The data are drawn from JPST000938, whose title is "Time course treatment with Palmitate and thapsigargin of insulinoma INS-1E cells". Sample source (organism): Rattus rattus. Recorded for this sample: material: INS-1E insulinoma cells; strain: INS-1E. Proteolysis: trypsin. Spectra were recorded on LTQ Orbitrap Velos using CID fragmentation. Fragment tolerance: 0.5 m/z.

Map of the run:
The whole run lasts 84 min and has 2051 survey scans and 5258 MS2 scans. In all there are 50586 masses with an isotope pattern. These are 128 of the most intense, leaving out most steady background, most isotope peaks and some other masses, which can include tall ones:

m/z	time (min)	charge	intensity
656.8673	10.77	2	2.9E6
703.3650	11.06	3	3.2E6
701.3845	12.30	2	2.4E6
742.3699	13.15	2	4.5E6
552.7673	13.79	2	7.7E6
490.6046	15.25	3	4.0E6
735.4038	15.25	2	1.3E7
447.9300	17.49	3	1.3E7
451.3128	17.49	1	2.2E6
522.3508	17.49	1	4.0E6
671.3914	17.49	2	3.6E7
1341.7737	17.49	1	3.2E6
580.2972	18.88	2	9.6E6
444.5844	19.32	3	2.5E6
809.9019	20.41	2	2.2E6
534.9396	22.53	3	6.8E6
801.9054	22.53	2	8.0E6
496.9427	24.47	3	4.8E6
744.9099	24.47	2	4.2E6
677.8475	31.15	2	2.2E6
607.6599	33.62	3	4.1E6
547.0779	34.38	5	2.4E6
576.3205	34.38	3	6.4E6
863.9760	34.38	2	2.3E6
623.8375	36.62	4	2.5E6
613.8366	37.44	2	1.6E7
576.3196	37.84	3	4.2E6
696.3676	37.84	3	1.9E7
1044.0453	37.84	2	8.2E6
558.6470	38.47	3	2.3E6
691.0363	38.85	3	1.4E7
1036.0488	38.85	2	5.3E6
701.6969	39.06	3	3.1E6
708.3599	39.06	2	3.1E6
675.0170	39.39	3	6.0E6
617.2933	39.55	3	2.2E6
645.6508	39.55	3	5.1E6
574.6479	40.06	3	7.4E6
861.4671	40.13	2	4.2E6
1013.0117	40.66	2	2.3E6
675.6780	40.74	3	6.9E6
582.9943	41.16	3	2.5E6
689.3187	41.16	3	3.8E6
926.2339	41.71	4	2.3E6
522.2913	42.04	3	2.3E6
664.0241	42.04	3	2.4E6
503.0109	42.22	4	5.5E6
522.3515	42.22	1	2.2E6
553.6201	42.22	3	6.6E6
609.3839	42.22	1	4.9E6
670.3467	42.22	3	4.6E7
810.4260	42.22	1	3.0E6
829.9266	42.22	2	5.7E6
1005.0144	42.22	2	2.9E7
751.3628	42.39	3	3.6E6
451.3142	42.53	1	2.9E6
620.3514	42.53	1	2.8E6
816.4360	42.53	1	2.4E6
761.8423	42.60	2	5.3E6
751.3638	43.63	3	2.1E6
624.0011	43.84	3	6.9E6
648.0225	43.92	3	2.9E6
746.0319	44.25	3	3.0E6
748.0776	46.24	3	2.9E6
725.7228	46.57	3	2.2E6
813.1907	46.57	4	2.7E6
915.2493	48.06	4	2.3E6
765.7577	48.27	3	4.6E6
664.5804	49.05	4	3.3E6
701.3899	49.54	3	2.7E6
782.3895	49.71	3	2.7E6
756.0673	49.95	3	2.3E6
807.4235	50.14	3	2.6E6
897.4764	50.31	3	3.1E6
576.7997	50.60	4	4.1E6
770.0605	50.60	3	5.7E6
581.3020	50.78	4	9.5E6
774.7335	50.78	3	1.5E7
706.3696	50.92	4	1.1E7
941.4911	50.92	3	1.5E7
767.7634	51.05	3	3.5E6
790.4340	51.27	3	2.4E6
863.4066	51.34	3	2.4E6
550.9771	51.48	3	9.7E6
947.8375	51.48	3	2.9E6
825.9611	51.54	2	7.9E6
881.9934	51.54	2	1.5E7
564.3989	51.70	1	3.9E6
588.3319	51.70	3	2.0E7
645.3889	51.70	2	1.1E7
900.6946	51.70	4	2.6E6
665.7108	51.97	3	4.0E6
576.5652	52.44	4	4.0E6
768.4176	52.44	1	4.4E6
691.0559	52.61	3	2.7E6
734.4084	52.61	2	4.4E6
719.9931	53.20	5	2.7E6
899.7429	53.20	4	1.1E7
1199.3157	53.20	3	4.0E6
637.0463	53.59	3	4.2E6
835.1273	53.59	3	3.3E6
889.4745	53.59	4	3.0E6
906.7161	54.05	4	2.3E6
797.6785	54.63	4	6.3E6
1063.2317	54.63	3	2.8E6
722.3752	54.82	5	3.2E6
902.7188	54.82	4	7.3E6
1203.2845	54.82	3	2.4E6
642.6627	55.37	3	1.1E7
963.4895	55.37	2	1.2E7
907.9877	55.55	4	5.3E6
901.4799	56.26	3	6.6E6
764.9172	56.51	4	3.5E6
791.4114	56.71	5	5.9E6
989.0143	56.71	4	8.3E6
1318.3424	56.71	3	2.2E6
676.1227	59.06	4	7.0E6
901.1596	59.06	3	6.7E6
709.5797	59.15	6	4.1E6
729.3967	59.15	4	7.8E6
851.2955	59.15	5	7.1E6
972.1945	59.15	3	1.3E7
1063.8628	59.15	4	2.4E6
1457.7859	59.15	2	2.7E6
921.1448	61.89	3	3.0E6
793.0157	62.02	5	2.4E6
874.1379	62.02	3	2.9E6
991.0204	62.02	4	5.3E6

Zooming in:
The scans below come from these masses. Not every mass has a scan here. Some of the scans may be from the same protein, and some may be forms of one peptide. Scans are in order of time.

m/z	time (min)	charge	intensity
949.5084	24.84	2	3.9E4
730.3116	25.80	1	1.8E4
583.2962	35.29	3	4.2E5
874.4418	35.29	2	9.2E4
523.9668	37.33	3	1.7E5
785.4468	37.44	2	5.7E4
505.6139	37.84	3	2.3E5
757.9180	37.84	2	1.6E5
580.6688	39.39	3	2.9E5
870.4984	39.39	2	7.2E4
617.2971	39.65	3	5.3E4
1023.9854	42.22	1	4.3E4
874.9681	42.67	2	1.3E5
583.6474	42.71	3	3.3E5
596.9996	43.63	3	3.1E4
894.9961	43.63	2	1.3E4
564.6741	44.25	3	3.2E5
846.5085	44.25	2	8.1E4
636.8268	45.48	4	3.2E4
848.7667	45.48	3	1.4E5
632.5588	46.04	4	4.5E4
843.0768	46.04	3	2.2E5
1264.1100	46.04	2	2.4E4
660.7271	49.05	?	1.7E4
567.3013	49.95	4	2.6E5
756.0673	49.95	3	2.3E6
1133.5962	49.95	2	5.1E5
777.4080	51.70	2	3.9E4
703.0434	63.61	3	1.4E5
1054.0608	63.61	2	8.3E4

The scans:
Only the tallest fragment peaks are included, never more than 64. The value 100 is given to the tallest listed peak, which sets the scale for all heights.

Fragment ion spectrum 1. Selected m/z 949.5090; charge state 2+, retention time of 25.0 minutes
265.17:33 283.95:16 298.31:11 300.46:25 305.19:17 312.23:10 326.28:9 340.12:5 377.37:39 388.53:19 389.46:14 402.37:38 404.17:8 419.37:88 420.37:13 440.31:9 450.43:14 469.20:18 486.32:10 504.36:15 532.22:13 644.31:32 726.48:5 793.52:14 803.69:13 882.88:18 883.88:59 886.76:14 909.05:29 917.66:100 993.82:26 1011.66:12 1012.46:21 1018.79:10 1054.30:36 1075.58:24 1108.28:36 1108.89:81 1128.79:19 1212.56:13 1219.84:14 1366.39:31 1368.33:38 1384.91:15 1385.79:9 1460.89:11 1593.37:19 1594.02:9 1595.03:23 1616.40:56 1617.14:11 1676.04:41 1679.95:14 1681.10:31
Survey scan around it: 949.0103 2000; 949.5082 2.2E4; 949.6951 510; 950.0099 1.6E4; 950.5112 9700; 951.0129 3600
Proposed sequence: (+42.01)-M(+15.99)DNIEEPQK(+304.21)K(+304.21)
Assignment confidence: 0.99
Peak labels: 305.19: b2 | 402.37: b3-NH3 | 419.37: b3 | 420.37: b3 isotope | 504.36: a4 | 532.22: b4 | 644.31: b5-NH3 | 883.88: y2 | 993.82: y3-H2O | 1011.66: y3 | 1108.89: y4 | 1219.84: y5-H2O | 1594.02: y8

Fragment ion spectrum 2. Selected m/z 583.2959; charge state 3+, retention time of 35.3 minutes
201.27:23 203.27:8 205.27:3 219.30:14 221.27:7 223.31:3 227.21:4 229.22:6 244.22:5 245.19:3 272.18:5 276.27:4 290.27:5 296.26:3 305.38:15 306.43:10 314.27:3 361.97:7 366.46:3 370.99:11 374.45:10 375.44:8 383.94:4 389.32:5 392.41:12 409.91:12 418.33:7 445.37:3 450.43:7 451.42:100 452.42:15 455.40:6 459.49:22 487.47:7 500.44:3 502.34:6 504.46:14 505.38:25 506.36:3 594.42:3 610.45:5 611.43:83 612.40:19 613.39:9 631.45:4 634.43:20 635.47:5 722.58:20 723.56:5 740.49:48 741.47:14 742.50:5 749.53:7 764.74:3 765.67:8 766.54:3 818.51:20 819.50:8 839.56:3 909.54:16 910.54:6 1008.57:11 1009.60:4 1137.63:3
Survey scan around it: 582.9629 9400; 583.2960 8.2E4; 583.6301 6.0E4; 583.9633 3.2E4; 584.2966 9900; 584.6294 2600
Proposed sequence: (+304.21)-SLEDC(+57.02)VEC(+57.02)K(+304.21)
Assignment confidence: 0.99
Peak labels: 370.99: y3++ | 392.41: b1 | 451.42: y1 | 452.42: y1 isotope | 455.40: b5++ | 487.47: b2-H2O | 500.44: y5++ | 505.38: b2 | 506.36: b2 isotope | 594.42: y2-NH3 | 611.43: y2 | 612.40: y2 isotope | 634.43: b3 | 635.47: b3 isotope | 740.49: y3 | 741.47: y3 isotope | 749.53: b4 | 839.56: y4 | 909.54: b5 | 910.54: b5 isotope | 1008.57: b6 | 1009.60: b6 isotope | 1137.63: b7

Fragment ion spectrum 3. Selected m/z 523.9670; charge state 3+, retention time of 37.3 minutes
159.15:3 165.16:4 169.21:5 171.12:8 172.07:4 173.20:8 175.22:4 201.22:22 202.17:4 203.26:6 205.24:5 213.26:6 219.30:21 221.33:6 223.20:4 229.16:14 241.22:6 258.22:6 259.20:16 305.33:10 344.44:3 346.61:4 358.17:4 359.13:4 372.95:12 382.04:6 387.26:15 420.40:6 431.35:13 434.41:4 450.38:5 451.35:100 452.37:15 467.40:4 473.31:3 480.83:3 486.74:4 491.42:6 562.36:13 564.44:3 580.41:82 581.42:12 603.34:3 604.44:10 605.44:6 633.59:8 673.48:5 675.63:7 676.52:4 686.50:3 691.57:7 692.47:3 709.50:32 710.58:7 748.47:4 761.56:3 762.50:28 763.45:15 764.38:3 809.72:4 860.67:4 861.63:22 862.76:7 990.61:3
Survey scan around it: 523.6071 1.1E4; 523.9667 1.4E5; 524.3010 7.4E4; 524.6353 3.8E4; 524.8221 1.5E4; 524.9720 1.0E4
Proposed sequence: (+304.21)-DAISAVEEK(+304.21)
Assignment confidence: 0.99
Peak labels: 372.95: b5-H2O++ | 420.40: b1 | 431.35: b6++ or y5-H2O++ | 434.41: y1-NH3 | 451.35: y1 | 452.37: y1 isotope | 473.31: b2-H2O | 491.42: b2 | 562.36: y2-H2O | 580.41: y2 | 581.42: y2 isotope | 604.44: b3 | 673.48: b4-H2O | 709.50: y3 | 710.58: y3 isotope | 762.50: b5 | 763.45: b5 isotope | 861.63: b6 | 862.76: b6 isotope | 990.61: b7

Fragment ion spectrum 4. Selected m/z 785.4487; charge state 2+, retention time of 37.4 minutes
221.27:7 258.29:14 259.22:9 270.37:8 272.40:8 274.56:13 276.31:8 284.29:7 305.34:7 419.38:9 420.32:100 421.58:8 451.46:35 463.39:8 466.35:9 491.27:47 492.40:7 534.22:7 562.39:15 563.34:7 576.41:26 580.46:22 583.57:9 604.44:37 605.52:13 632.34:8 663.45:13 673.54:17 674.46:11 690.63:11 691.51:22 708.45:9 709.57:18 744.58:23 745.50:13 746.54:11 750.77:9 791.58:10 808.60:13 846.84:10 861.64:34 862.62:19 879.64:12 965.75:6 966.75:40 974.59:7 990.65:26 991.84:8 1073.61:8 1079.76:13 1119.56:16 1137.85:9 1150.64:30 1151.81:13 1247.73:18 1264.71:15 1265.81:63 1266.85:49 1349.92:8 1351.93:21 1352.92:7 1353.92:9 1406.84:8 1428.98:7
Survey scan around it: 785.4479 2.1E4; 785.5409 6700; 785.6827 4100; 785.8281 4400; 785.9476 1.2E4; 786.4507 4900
Same neutral mass as scan 3, at another charge and at about the same time. Recurring here: that scan's b1, b2, b3, b6, b7, y1, y2 and y3.
Proposed sequence: (+304.21)-DAISAVEEK(+304.21)
Assignment confidence: 0.99
Peak labels: 420.32: b1 | 451.46: y1 | 463.39: a2 | 491.27: b2 | 492.40: b2 isotope | 562.39: y2-H2O | 580.46: y2 | 604.44: b3 | 605.52: b3 isotope | 673.54: b4-H2O | 691.51: b4 | 709.57: y3 | 744.58: b5-H2O | 745.50: b5-H2O isotope | 791.58: y4-NH3 | 808.60: y4 | 861.64: b6 | 879.64: y5 | 966.75: y6 | 990.65: b7 | 991.84: b7 isotope | 1079.76: y7 | 1119.56: b8 | 1150.64: y8 | 1151.81: y8 isotope

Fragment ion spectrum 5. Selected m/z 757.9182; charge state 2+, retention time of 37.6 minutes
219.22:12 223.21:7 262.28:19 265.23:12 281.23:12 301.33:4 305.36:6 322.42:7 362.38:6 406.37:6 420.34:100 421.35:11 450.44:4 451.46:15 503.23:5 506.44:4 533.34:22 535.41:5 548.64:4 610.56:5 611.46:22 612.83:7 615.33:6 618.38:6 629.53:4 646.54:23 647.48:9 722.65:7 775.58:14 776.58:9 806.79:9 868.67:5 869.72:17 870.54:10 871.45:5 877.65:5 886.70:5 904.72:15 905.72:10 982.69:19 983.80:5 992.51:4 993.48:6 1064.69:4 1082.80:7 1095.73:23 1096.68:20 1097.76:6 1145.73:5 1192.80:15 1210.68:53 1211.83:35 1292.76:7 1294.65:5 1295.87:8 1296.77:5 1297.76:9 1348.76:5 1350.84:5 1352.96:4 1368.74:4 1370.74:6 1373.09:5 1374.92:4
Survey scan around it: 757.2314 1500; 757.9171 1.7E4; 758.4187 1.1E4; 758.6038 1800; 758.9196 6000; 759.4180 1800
Proposed sequence: (+304.21)-DLLEEC(+57.02)K(+304.21)
Assignment confidence: 0.98
Peak labels: 420.34: b1 | 421.35: b1 isotope | 451.46: y1 | 533.34: b2 | 548.64: y6++ | 611.46: y2 | 629.53: b3-NH3 | 646.54: b3 | 647.48: b3 isotope | 775.58: b4 | 776.58: b4 isotope | 869.72: y4 | 870.54: y4 isotope | 886.70: b5-H2O | 904.72: b5 | 905.72: b5 isotope | 982.69: y5 | 983.80: y5 isotope | 1064.69: b6 | 1095.73: y6 | 1096.68: y6 isotope

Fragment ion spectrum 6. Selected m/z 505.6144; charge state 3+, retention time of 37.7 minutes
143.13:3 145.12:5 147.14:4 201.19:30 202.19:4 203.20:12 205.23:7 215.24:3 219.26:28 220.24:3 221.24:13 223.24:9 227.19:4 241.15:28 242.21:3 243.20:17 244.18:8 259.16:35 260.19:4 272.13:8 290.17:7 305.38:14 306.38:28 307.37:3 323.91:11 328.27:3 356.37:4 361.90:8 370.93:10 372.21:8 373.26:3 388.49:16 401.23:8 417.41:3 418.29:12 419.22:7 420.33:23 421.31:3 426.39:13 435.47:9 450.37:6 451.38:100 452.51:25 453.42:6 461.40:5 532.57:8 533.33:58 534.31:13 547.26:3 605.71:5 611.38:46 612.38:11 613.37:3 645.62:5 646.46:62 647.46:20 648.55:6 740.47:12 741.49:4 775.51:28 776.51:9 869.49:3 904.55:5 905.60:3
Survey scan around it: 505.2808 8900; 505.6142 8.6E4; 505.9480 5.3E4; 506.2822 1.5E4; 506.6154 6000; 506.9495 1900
Same neutral mass as scan 5, in a different charge state and at about the same time. Shared peaks include that scan's b1, b2, b3, b4, b5, y1, y2 and y4.
Proposed sequence: (+304.21)-DLLEEC(+57.02)K(+304.21)
Assignment confidence: 0.99
Peak labels: 306.38: y2++ | 323.91: b3++ | 370.93: y3++ | 388.49: b4++ | 420.33: b1 | 421.31: b1 isotope | 426.39: y4-H2O++ | 435.47: y4++ | 451.38: y1 | 452.51: y1 isotope | 533.33: b2 | 534.31: b2 isotope | 611.38: y2 | 612.38: y2 isotope | 646.46: b3 | 647.46: b3 isotope | 740.47: y3 | 741.49: y3 isotope | 775.51: b4 | 776.51: b4 isotope | 869.49: y4 | 904.55: b5 | 905.60: b5 isotope

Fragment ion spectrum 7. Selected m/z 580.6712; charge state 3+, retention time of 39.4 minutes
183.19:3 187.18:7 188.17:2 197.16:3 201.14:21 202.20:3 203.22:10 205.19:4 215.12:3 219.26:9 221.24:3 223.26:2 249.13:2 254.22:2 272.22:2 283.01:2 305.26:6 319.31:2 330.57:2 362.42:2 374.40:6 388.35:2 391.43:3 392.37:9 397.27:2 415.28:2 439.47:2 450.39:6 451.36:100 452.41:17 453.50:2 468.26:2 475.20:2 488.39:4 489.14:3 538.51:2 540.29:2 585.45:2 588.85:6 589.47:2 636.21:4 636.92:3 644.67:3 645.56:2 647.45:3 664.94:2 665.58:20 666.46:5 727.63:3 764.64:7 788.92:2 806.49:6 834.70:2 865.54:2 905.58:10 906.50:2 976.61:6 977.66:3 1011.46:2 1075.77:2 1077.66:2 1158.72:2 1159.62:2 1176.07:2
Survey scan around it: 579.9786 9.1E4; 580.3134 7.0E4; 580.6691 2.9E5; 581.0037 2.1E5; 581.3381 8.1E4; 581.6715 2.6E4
Proposed sequence: (+304.21)-SPDSDVAVTLK(+304.21)
Assignment confidence: 0.99
Peak labels: 283.01: y2++ | 392.37: b1 | 451.36: y1 | 452.41: y1 isotope | 538.51: b8++ | 588.85: b9++ | 647.45: y3-H2O | 665.58: y3 | 666.46: y3 isotope | 764.64: y4 | 806.49: b5 | 905.58: b6 | 906.50: b6 isotope | 976.61: b7 | 977.66: b7 isotope | 1075.77: b8

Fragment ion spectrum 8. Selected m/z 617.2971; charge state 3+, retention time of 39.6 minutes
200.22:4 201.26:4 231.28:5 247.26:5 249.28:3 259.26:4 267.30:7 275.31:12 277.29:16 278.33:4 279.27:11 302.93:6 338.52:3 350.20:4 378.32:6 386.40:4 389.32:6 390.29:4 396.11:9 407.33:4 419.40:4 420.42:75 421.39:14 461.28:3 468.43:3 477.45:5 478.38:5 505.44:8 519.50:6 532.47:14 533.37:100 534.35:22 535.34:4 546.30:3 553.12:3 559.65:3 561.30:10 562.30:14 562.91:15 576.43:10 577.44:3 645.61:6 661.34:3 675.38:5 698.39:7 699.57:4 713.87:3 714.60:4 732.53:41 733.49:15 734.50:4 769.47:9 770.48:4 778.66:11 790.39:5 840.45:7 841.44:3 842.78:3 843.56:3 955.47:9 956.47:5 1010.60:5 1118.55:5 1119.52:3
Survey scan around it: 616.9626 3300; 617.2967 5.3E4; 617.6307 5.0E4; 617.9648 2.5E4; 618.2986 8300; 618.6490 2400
Proposed sequence: (+304.21)-DLAQYDAAHHEEF
Assignment confidence: 0.90
Peak labels: 277.29: y2-H2O | 420.42: b1 | 421.39: b1 isotope | 505.44: a2 | 532.47: b7-H2O++ | 533.37: b2 | 534.35: b2 isotope | 561.30: y4 | 562.30: b12+++ | 576.43: a3 | 698.39: y5 | 699.57: y5 isotope | 732.53: b4 | 733.49: b4 isotope | 769.47: y6 or b11-H2O++ | 778.66: b11++ | 840.45: y7 | 841.44: y7 isotope | 955.47: y8 | 956.47: y8 isotope | 1010.60: b6 | 1118.55: y9 | 1119.52: y9 isotope

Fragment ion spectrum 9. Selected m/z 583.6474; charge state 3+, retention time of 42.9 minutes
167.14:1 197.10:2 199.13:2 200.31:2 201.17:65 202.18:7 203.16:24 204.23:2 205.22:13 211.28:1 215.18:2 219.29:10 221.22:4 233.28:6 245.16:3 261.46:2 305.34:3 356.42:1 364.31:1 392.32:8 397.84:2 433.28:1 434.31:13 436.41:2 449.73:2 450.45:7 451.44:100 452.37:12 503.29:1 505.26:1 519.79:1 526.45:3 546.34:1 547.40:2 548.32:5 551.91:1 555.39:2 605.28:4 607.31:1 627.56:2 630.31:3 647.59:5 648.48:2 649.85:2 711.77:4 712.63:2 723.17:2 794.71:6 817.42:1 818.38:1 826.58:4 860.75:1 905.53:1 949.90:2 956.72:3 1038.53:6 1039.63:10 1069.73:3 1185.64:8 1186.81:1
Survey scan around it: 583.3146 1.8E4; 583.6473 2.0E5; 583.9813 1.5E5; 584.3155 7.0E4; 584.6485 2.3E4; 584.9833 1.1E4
Proposed sequence: (+304.21)-ENVM(+15.99)EDFLK(+304.21)
Assignment confidence: 0.99
Peak labels: 434.31: b1 | 451.44: y1 | 452.37: y1 isotope | 548.32: b2 | 647.59: b3 | 648.48: b3 isotope | 826.58: y4 | 1038.53: b6 | 1185.64: b7 | 1186.81: b7 isotope

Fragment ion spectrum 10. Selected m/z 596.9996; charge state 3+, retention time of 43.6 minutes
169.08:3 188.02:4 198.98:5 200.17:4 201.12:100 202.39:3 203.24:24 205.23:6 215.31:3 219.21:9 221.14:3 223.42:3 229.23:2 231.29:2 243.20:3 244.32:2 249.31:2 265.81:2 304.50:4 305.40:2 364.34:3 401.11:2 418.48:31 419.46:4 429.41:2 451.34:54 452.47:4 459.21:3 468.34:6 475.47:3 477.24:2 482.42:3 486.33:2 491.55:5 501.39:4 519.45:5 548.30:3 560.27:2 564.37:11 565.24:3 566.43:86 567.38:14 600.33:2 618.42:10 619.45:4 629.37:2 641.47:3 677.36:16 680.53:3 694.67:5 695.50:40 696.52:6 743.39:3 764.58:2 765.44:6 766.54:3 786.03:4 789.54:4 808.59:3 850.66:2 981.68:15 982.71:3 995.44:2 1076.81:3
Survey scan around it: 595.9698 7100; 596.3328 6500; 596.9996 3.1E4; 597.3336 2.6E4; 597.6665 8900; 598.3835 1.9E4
Proposed sequence: (+304.21)-LTVM(+15.99)TDLEDK(+304.21)
Assignment confidence: 0.99
Peak labels: 418.48: b1 | 419.46: b1 isotope | 451.34: y1 | 452.47: y1 isotope | 501.39: b2-H2O | 519.45: b2 | 566.43: y2 | 567.38: y2 isotope | 618.42: b3 | 619.45: b3 isotope | 677.36: y3-H2O or y9-H2O++ | 695.50: y3 | 696.52: y3 isotope | 765.44: b4 | 766.54: b4 isotope | 808.59: y4 | 981.68: b6 | 982.71: b6 isotope

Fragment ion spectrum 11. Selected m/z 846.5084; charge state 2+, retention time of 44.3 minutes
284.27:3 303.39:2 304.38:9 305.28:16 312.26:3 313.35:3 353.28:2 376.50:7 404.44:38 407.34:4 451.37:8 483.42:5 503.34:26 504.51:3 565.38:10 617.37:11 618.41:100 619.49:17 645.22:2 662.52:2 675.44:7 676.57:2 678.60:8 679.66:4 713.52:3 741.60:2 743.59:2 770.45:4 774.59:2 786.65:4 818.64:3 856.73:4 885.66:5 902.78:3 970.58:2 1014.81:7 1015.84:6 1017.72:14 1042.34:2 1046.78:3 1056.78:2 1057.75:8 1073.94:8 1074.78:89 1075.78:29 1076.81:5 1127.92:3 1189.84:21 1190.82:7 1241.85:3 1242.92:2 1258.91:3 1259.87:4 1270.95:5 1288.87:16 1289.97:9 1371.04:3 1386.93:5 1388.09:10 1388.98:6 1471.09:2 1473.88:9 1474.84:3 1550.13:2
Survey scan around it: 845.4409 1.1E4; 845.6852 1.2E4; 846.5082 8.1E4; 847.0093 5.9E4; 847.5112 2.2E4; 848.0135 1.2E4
Proposed sequence: (+304.21)-VVN(+0.98)GPEILNK(+304.21)
Assignment confidence: 0.98
Peak labels: 376.50: a1 | 404.44: b1 | 451.37: y1 | 503.34: b2 | 504.51: b2 isotope | 565.38: y2 | 618.41: b3 | 619.49: b3 isotope | 645.22: y9++ | 675.44: b4 | 676.57: b4 isotope | 678.60: y3 | 679.66: y3 isotope | 774.59: y4-NH3 | 902.78: y5-H2O | 1014.81: b7 | 1017.72: y6 | 1056.78: y7-H2O | 1057.75: y7-NH3 | 1074.78: y7 | 1075.78: y7 isotope | 1127.92: b8 | 1189.84: y8 | 1190.82: y8 isotope | 1241.85: b9 | 1242.92: b9 isotope | 1270.95: y9-H2O | 1288.87: y9 | 1289.97: y9 isotope

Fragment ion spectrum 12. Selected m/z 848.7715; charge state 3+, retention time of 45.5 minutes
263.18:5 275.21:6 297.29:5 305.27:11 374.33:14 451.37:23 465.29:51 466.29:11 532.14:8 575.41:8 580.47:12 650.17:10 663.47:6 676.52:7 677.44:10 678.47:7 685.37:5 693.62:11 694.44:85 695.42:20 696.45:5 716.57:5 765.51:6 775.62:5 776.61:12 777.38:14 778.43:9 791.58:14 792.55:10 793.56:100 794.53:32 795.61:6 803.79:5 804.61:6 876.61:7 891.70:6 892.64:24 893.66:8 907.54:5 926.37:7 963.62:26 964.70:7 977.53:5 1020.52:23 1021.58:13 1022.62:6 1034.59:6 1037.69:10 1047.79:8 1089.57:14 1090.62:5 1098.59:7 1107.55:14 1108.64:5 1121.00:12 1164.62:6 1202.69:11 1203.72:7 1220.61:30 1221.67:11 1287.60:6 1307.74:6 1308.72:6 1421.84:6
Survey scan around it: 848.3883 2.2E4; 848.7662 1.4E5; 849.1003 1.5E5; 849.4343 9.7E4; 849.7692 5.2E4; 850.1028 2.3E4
Proposed sequence: (+304.21)-C(+57.02)PTDELSLSNC(+57.02)AVVNEK(+304.21)
Assignment confidence: 0.90
Peak labels: 451.37: y1 | 465.29: b1 | 466.29: b1 isotope | 580.47: y2 | 663.47: b3 | 676.52: y3-H2O | 677.44: y3-NH3 | 694.44: y3 | 695.42: y3 isotope | 791.58: b11++ | 793.56: y4 | 794.53: y4 isotope | 876.61: b13++ | 892.64: y5 | 893.66: y5 isotope | 907.54: b5 | 963.62: y6 | 964.70: y6 isotope | 1020.52: b6 | 1021.58: b6 isotope | 1089.57: b7-H2O | 1090.62: b7-H2O isotope | 1107.55: b7 | 1108.64: b7 isotope | 1202.69: b8-H2O | 1203.72: b8-H2O isotope | 1220.61: b8 | 1221.67: b8 isotope | 1421.84: b10

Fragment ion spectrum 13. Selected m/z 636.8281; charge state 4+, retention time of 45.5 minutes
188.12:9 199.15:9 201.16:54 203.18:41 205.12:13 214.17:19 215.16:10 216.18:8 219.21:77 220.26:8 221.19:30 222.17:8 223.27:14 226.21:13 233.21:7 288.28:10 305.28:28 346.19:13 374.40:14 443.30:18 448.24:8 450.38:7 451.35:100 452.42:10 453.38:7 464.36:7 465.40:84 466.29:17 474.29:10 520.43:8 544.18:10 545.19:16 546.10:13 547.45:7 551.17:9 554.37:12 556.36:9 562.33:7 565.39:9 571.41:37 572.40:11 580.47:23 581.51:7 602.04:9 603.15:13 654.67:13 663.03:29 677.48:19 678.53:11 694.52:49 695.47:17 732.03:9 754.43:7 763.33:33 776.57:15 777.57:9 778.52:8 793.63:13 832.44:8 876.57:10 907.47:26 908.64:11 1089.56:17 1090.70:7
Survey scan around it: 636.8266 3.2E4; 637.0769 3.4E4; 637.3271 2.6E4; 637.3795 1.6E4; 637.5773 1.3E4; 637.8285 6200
The same neutral mass as scan 12, at another charge and at about the same time. Shared peaks include scan 12's b1, b5, b13++, y1, y2, y3 and y4.
Proposed sequence: (+304.21)-C(+57.02)PTDELSLSNC(+57.02)AVVNEK(+304.21)
Assignment confidence: 0.99
Peak labels: 226.21: y1++ | 233.21: b1++ | 451.35: y1 | 452.42: y1 isotope | 465.40: b1 | 466.29: b1 isotope | 580.47: y2 | 581.51: y2 isotope | 602.04: b8-H2O++ | 663.03: y9++ | 677.48: y3-NH3 | 678.53: y3-NH3 isotope | 694.52: y3 | 695.47: y3 isotope | 763.33: y11++ | 793.63: y4 | 876.57: b13++ | 907.47: b5 | 908.64: b5 isotope | 1089.56: b7-H2O | 1090.70: b7-H2O isotope

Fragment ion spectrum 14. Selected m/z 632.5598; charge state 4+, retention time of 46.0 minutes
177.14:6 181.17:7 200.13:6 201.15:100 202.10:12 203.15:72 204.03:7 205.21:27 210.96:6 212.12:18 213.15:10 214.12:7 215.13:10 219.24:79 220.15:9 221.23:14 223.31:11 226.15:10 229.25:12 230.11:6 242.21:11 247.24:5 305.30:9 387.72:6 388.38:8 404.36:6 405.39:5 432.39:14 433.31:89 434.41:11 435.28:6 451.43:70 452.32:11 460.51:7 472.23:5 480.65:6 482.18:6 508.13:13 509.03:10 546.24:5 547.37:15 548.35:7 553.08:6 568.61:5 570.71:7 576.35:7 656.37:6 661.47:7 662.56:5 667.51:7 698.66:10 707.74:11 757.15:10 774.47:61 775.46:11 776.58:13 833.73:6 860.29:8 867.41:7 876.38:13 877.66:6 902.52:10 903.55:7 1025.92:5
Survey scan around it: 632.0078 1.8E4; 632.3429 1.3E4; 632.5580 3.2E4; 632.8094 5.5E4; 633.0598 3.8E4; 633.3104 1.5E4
Proposed sequence: (+304.21)-QNNDSDC(+57.02)GAFVLQYC(+57.02)K(+304.21)
Assignment confidence: 0.99
Peak labels: 226.15: y1++ | 387.72: y3++ | 432.39: b5++ | 433.31: b1 | 434.41: b1 isotope | 451.43: y1 | 452.32: y1 isotope | 547.37: b2 | 548.35: b2 isotope | 661.47: b3 | 707.74: b10++ | 757.15: b11++ | 774.47: y3 | 776.58: b4 | 876.38: y12++ | 877.66: b13++ | 902.52: y4 | 903.55: y4 isotope

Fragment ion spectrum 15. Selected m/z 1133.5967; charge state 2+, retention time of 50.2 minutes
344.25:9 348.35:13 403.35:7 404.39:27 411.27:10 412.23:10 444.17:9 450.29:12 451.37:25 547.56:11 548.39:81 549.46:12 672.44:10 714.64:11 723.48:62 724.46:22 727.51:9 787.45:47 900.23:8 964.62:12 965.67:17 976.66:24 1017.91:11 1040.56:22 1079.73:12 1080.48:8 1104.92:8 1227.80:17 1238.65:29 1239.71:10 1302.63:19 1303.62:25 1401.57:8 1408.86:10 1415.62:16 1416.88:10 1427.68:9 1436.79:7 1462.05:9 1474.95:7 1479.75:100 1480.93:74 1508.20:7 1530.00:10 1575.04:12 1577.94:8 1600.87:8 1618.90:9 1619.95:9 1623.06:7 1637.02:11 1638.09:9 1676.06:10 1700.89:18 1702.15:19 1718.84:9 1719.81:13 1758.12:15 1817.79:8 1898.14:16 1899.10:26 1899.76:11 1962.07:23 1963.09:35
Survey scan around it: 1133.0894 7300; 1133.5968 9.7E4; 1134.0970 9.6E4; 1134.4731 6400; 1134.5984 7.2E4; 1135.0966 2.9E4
Proposed sequence: (+304.21)-GM(+15.99)YDGPVFDLTTTPK(+304.21)
Assignment confidence: 0.99
Peak labels: 451.37: y1 | 548.39: y2 | 549.46: y2 isotope | 672.44: b3 | 787.45: b4 | 964.62: y6 | 1040.56: b7 | 1079.73: y7 | 1302.63: b9 | 1415.62: b10 | 1479.75: y11 | 1480.93: y11 isotope | 1577.94: y12-NH3 | 1600.87: b12-NH3 | 1700.89: b13-H2O | 1718.84: b13

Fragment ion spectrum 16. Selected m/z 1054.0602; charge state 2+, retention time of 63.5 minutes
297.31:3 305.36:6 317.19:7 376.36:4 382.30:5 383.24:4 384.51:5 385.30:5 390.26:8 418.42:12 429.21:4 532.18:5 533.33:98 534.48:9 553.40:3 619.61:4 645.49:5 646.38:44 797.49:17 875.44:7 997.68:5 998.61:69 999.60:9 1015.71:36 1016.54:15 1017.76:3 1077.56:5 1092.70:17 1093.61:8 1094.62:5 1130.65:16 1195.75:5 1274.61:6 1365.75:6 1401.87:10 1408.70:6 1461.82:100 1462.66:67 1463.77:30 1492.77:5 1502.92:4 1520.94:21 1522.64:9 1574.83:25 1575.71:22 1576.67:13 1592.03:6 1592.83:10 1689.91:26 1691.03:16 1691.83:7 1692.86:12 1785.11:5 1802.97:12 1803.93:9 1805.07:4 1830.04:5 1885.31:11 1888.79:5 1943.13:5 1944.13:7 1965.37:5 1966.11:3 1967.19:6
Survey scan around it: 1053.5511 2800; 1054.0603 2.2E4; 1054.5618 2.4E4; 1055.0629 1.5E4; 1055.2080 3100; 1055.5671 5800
Proposed sequence: (+304.21)-IDIPSFDW(+31.99)PIAPFPR
Assignment confidence: 0.90
Peak labels: 418.42: b1 | 533.33: b2 | 534.48: b2 isotope | 646.38: b3 | 797.49: y7 | 997.68: y8-H2O | 998.61: y8-NH3 | 999.60: y8-NH3 isotope | 1015.71: y8 | 1016.54: y8 isotope | 1092.70: b7 | 1093.61: b7 isotope | 1130.65: y9 | 1461.82: y12 | 1462.66: y12 isotope | 1502.92: b10-H2O | 1520.94: b10 | 1574.83: y13 | 1575.71: y13 isotope | 1592.03: b11 | 1689.91: y14 | 1691.03: y14 isotope

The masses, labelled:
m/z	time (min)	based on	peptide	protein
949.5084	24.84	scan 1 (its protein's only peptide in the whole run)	(+42.01)-M(+15.99)DNIEEPQK(+304.21)K(+304.21)	Atf7ip (rests on one peptide)
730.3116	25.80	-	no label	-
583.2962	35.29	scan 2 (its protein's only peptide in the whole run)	(+304.21)-SLEDC(+57.02)VEC(+57.02)K(+304.21)	Arhgap35 (rests on one peptide)
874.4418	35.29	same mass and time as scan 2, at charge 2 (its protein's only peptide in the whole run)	(+304.21)-SLEDC(+57.02)VEC(+57.02)K(+304.21)	Arhgap35 (rests on one peptide)
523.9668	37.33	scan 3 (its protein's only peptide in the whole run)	(+304.21)-DAISAVEEK(+304.21)	Kifbp (rests on one peptide)
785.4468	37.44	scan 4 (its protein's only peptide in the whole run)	(+304.21)-DAISAVEEK(+304.21)	Kifbp (rests on one peptide)
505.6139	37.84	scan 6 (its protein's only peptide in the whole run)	(+304.21)-DLLEEC(+57.02)K(+304.21)	Usp7 (rests on one peptide)
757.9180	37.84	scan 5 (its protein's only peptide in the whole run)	(+304.21)-DLLEEC(+57.02)K(+304.21)	Usp7 (rests on one peptide)
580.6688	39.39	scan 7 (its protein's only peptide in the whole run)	(+304.21)-SPDSDVAVTLK(+304.21)	Eif5b (rests on one peptide)
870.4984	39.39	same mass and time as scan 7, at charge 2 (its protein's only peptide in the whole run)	(+304.21)-SPDSDVAVTLK(+304.21)	Eif5b (rests on one peptide)
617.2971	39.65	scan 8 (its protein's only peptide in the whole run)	(+304.21)-DLAQYDAAHHEEF	Nucb1 (rests on one peptide)
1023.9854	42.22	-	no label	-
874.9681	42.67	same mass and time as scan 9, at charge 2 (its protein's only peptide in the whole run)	(+304.21)-ENVM(+15.99)EDFLK(+304.21)	Pfkfb2 (rests on one peptide)
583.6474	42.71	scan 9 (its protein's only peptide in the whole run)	(+304.21)-ENVM(+15.99)EDFLK(+304.21)	Pfkfb2 (rests on one peptide)
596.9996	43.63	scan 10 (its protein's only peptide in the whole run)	(+304.21)-LTVM(+15.99)TDLEDK(+304.21)	Lman2 (rests on one peptide)
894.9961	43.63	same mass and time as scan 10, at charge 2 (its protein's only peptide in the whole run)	(+304.21)-LTVM(+15.99)TDLEDK(+304.21)	Lman2 (rests on one peptide)
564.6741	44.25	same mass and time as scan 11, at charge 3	(+304.21)-VVN(+0.98)GPEILNK(+304.21)	Nsf
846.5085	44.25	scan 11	(+304.21)-VVN(+0.98)GPEILNK(+304.21)	Nsf
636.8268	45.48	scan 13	(+304.21)-C(+57.02)PTDELSLSNC(+57.02)AVVNEK(+304.21)	Nsf
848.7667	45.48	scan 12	(+304.21)-C(+57.02)PTDELSLSNC(+57.02)AVVNEK(+304.21)	Nsf
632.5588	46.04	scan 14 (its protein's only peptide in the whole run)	(+304.21)-QNNDSDC(+57.02)GAFVLQYC(+57.02)K(+304.21)	Senp3 (rests on one peptide)
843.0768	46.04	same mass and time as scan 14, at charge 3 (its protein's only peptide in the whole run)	(+304.21)-QNNDSDC(+57.02)GAFVLQYC(+57.02)K(+304.21)	Senp3 (rests on one peptide)
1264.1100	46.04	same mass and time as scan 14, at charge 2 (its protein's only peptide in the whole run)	(+304.21)-QNNDSDC(+57.02)GAFVLQYC(+57.02)K(+304.21)	Senp3 (rests on one peptide)
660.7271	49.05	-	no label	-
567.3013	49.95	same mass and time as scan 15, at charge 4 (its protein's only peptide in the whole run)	(+304.21)-GM(+15.99)YDGPVFDLTTTPK(+304.21)	Dpysl3 (rests on one peptide)
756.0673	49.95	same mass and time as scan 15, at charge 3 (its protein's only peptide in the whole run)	(+304.21)-GM(+15.99)YDGPVFDLTTTPK(+304.21)	Dpysl3 (rests on one peptide)
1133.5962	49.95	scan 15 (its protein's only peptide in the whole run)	(+304.21)-GM(+15.99)YDGPVFDLTTTPK(+304.21)	Dpysl3 (rests on one peptide)
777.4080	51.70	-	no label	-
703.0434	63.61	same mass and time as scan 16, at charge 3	(+304.21)-IDIPSFDW(+31.99)PIAPFPR	Abat
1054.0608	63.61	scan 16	(+304.21)-IDIPSFDW(+31.99)PIAPFPR	Abat

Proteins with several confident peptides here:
- Scans 11, 12 and 13: 2 peptides of Vesicle-fusing ATPase (Nsf, Q9QUL6, Rattus norvegicus). These scans cover residues 11-27 and 284-293 of its 744 residues.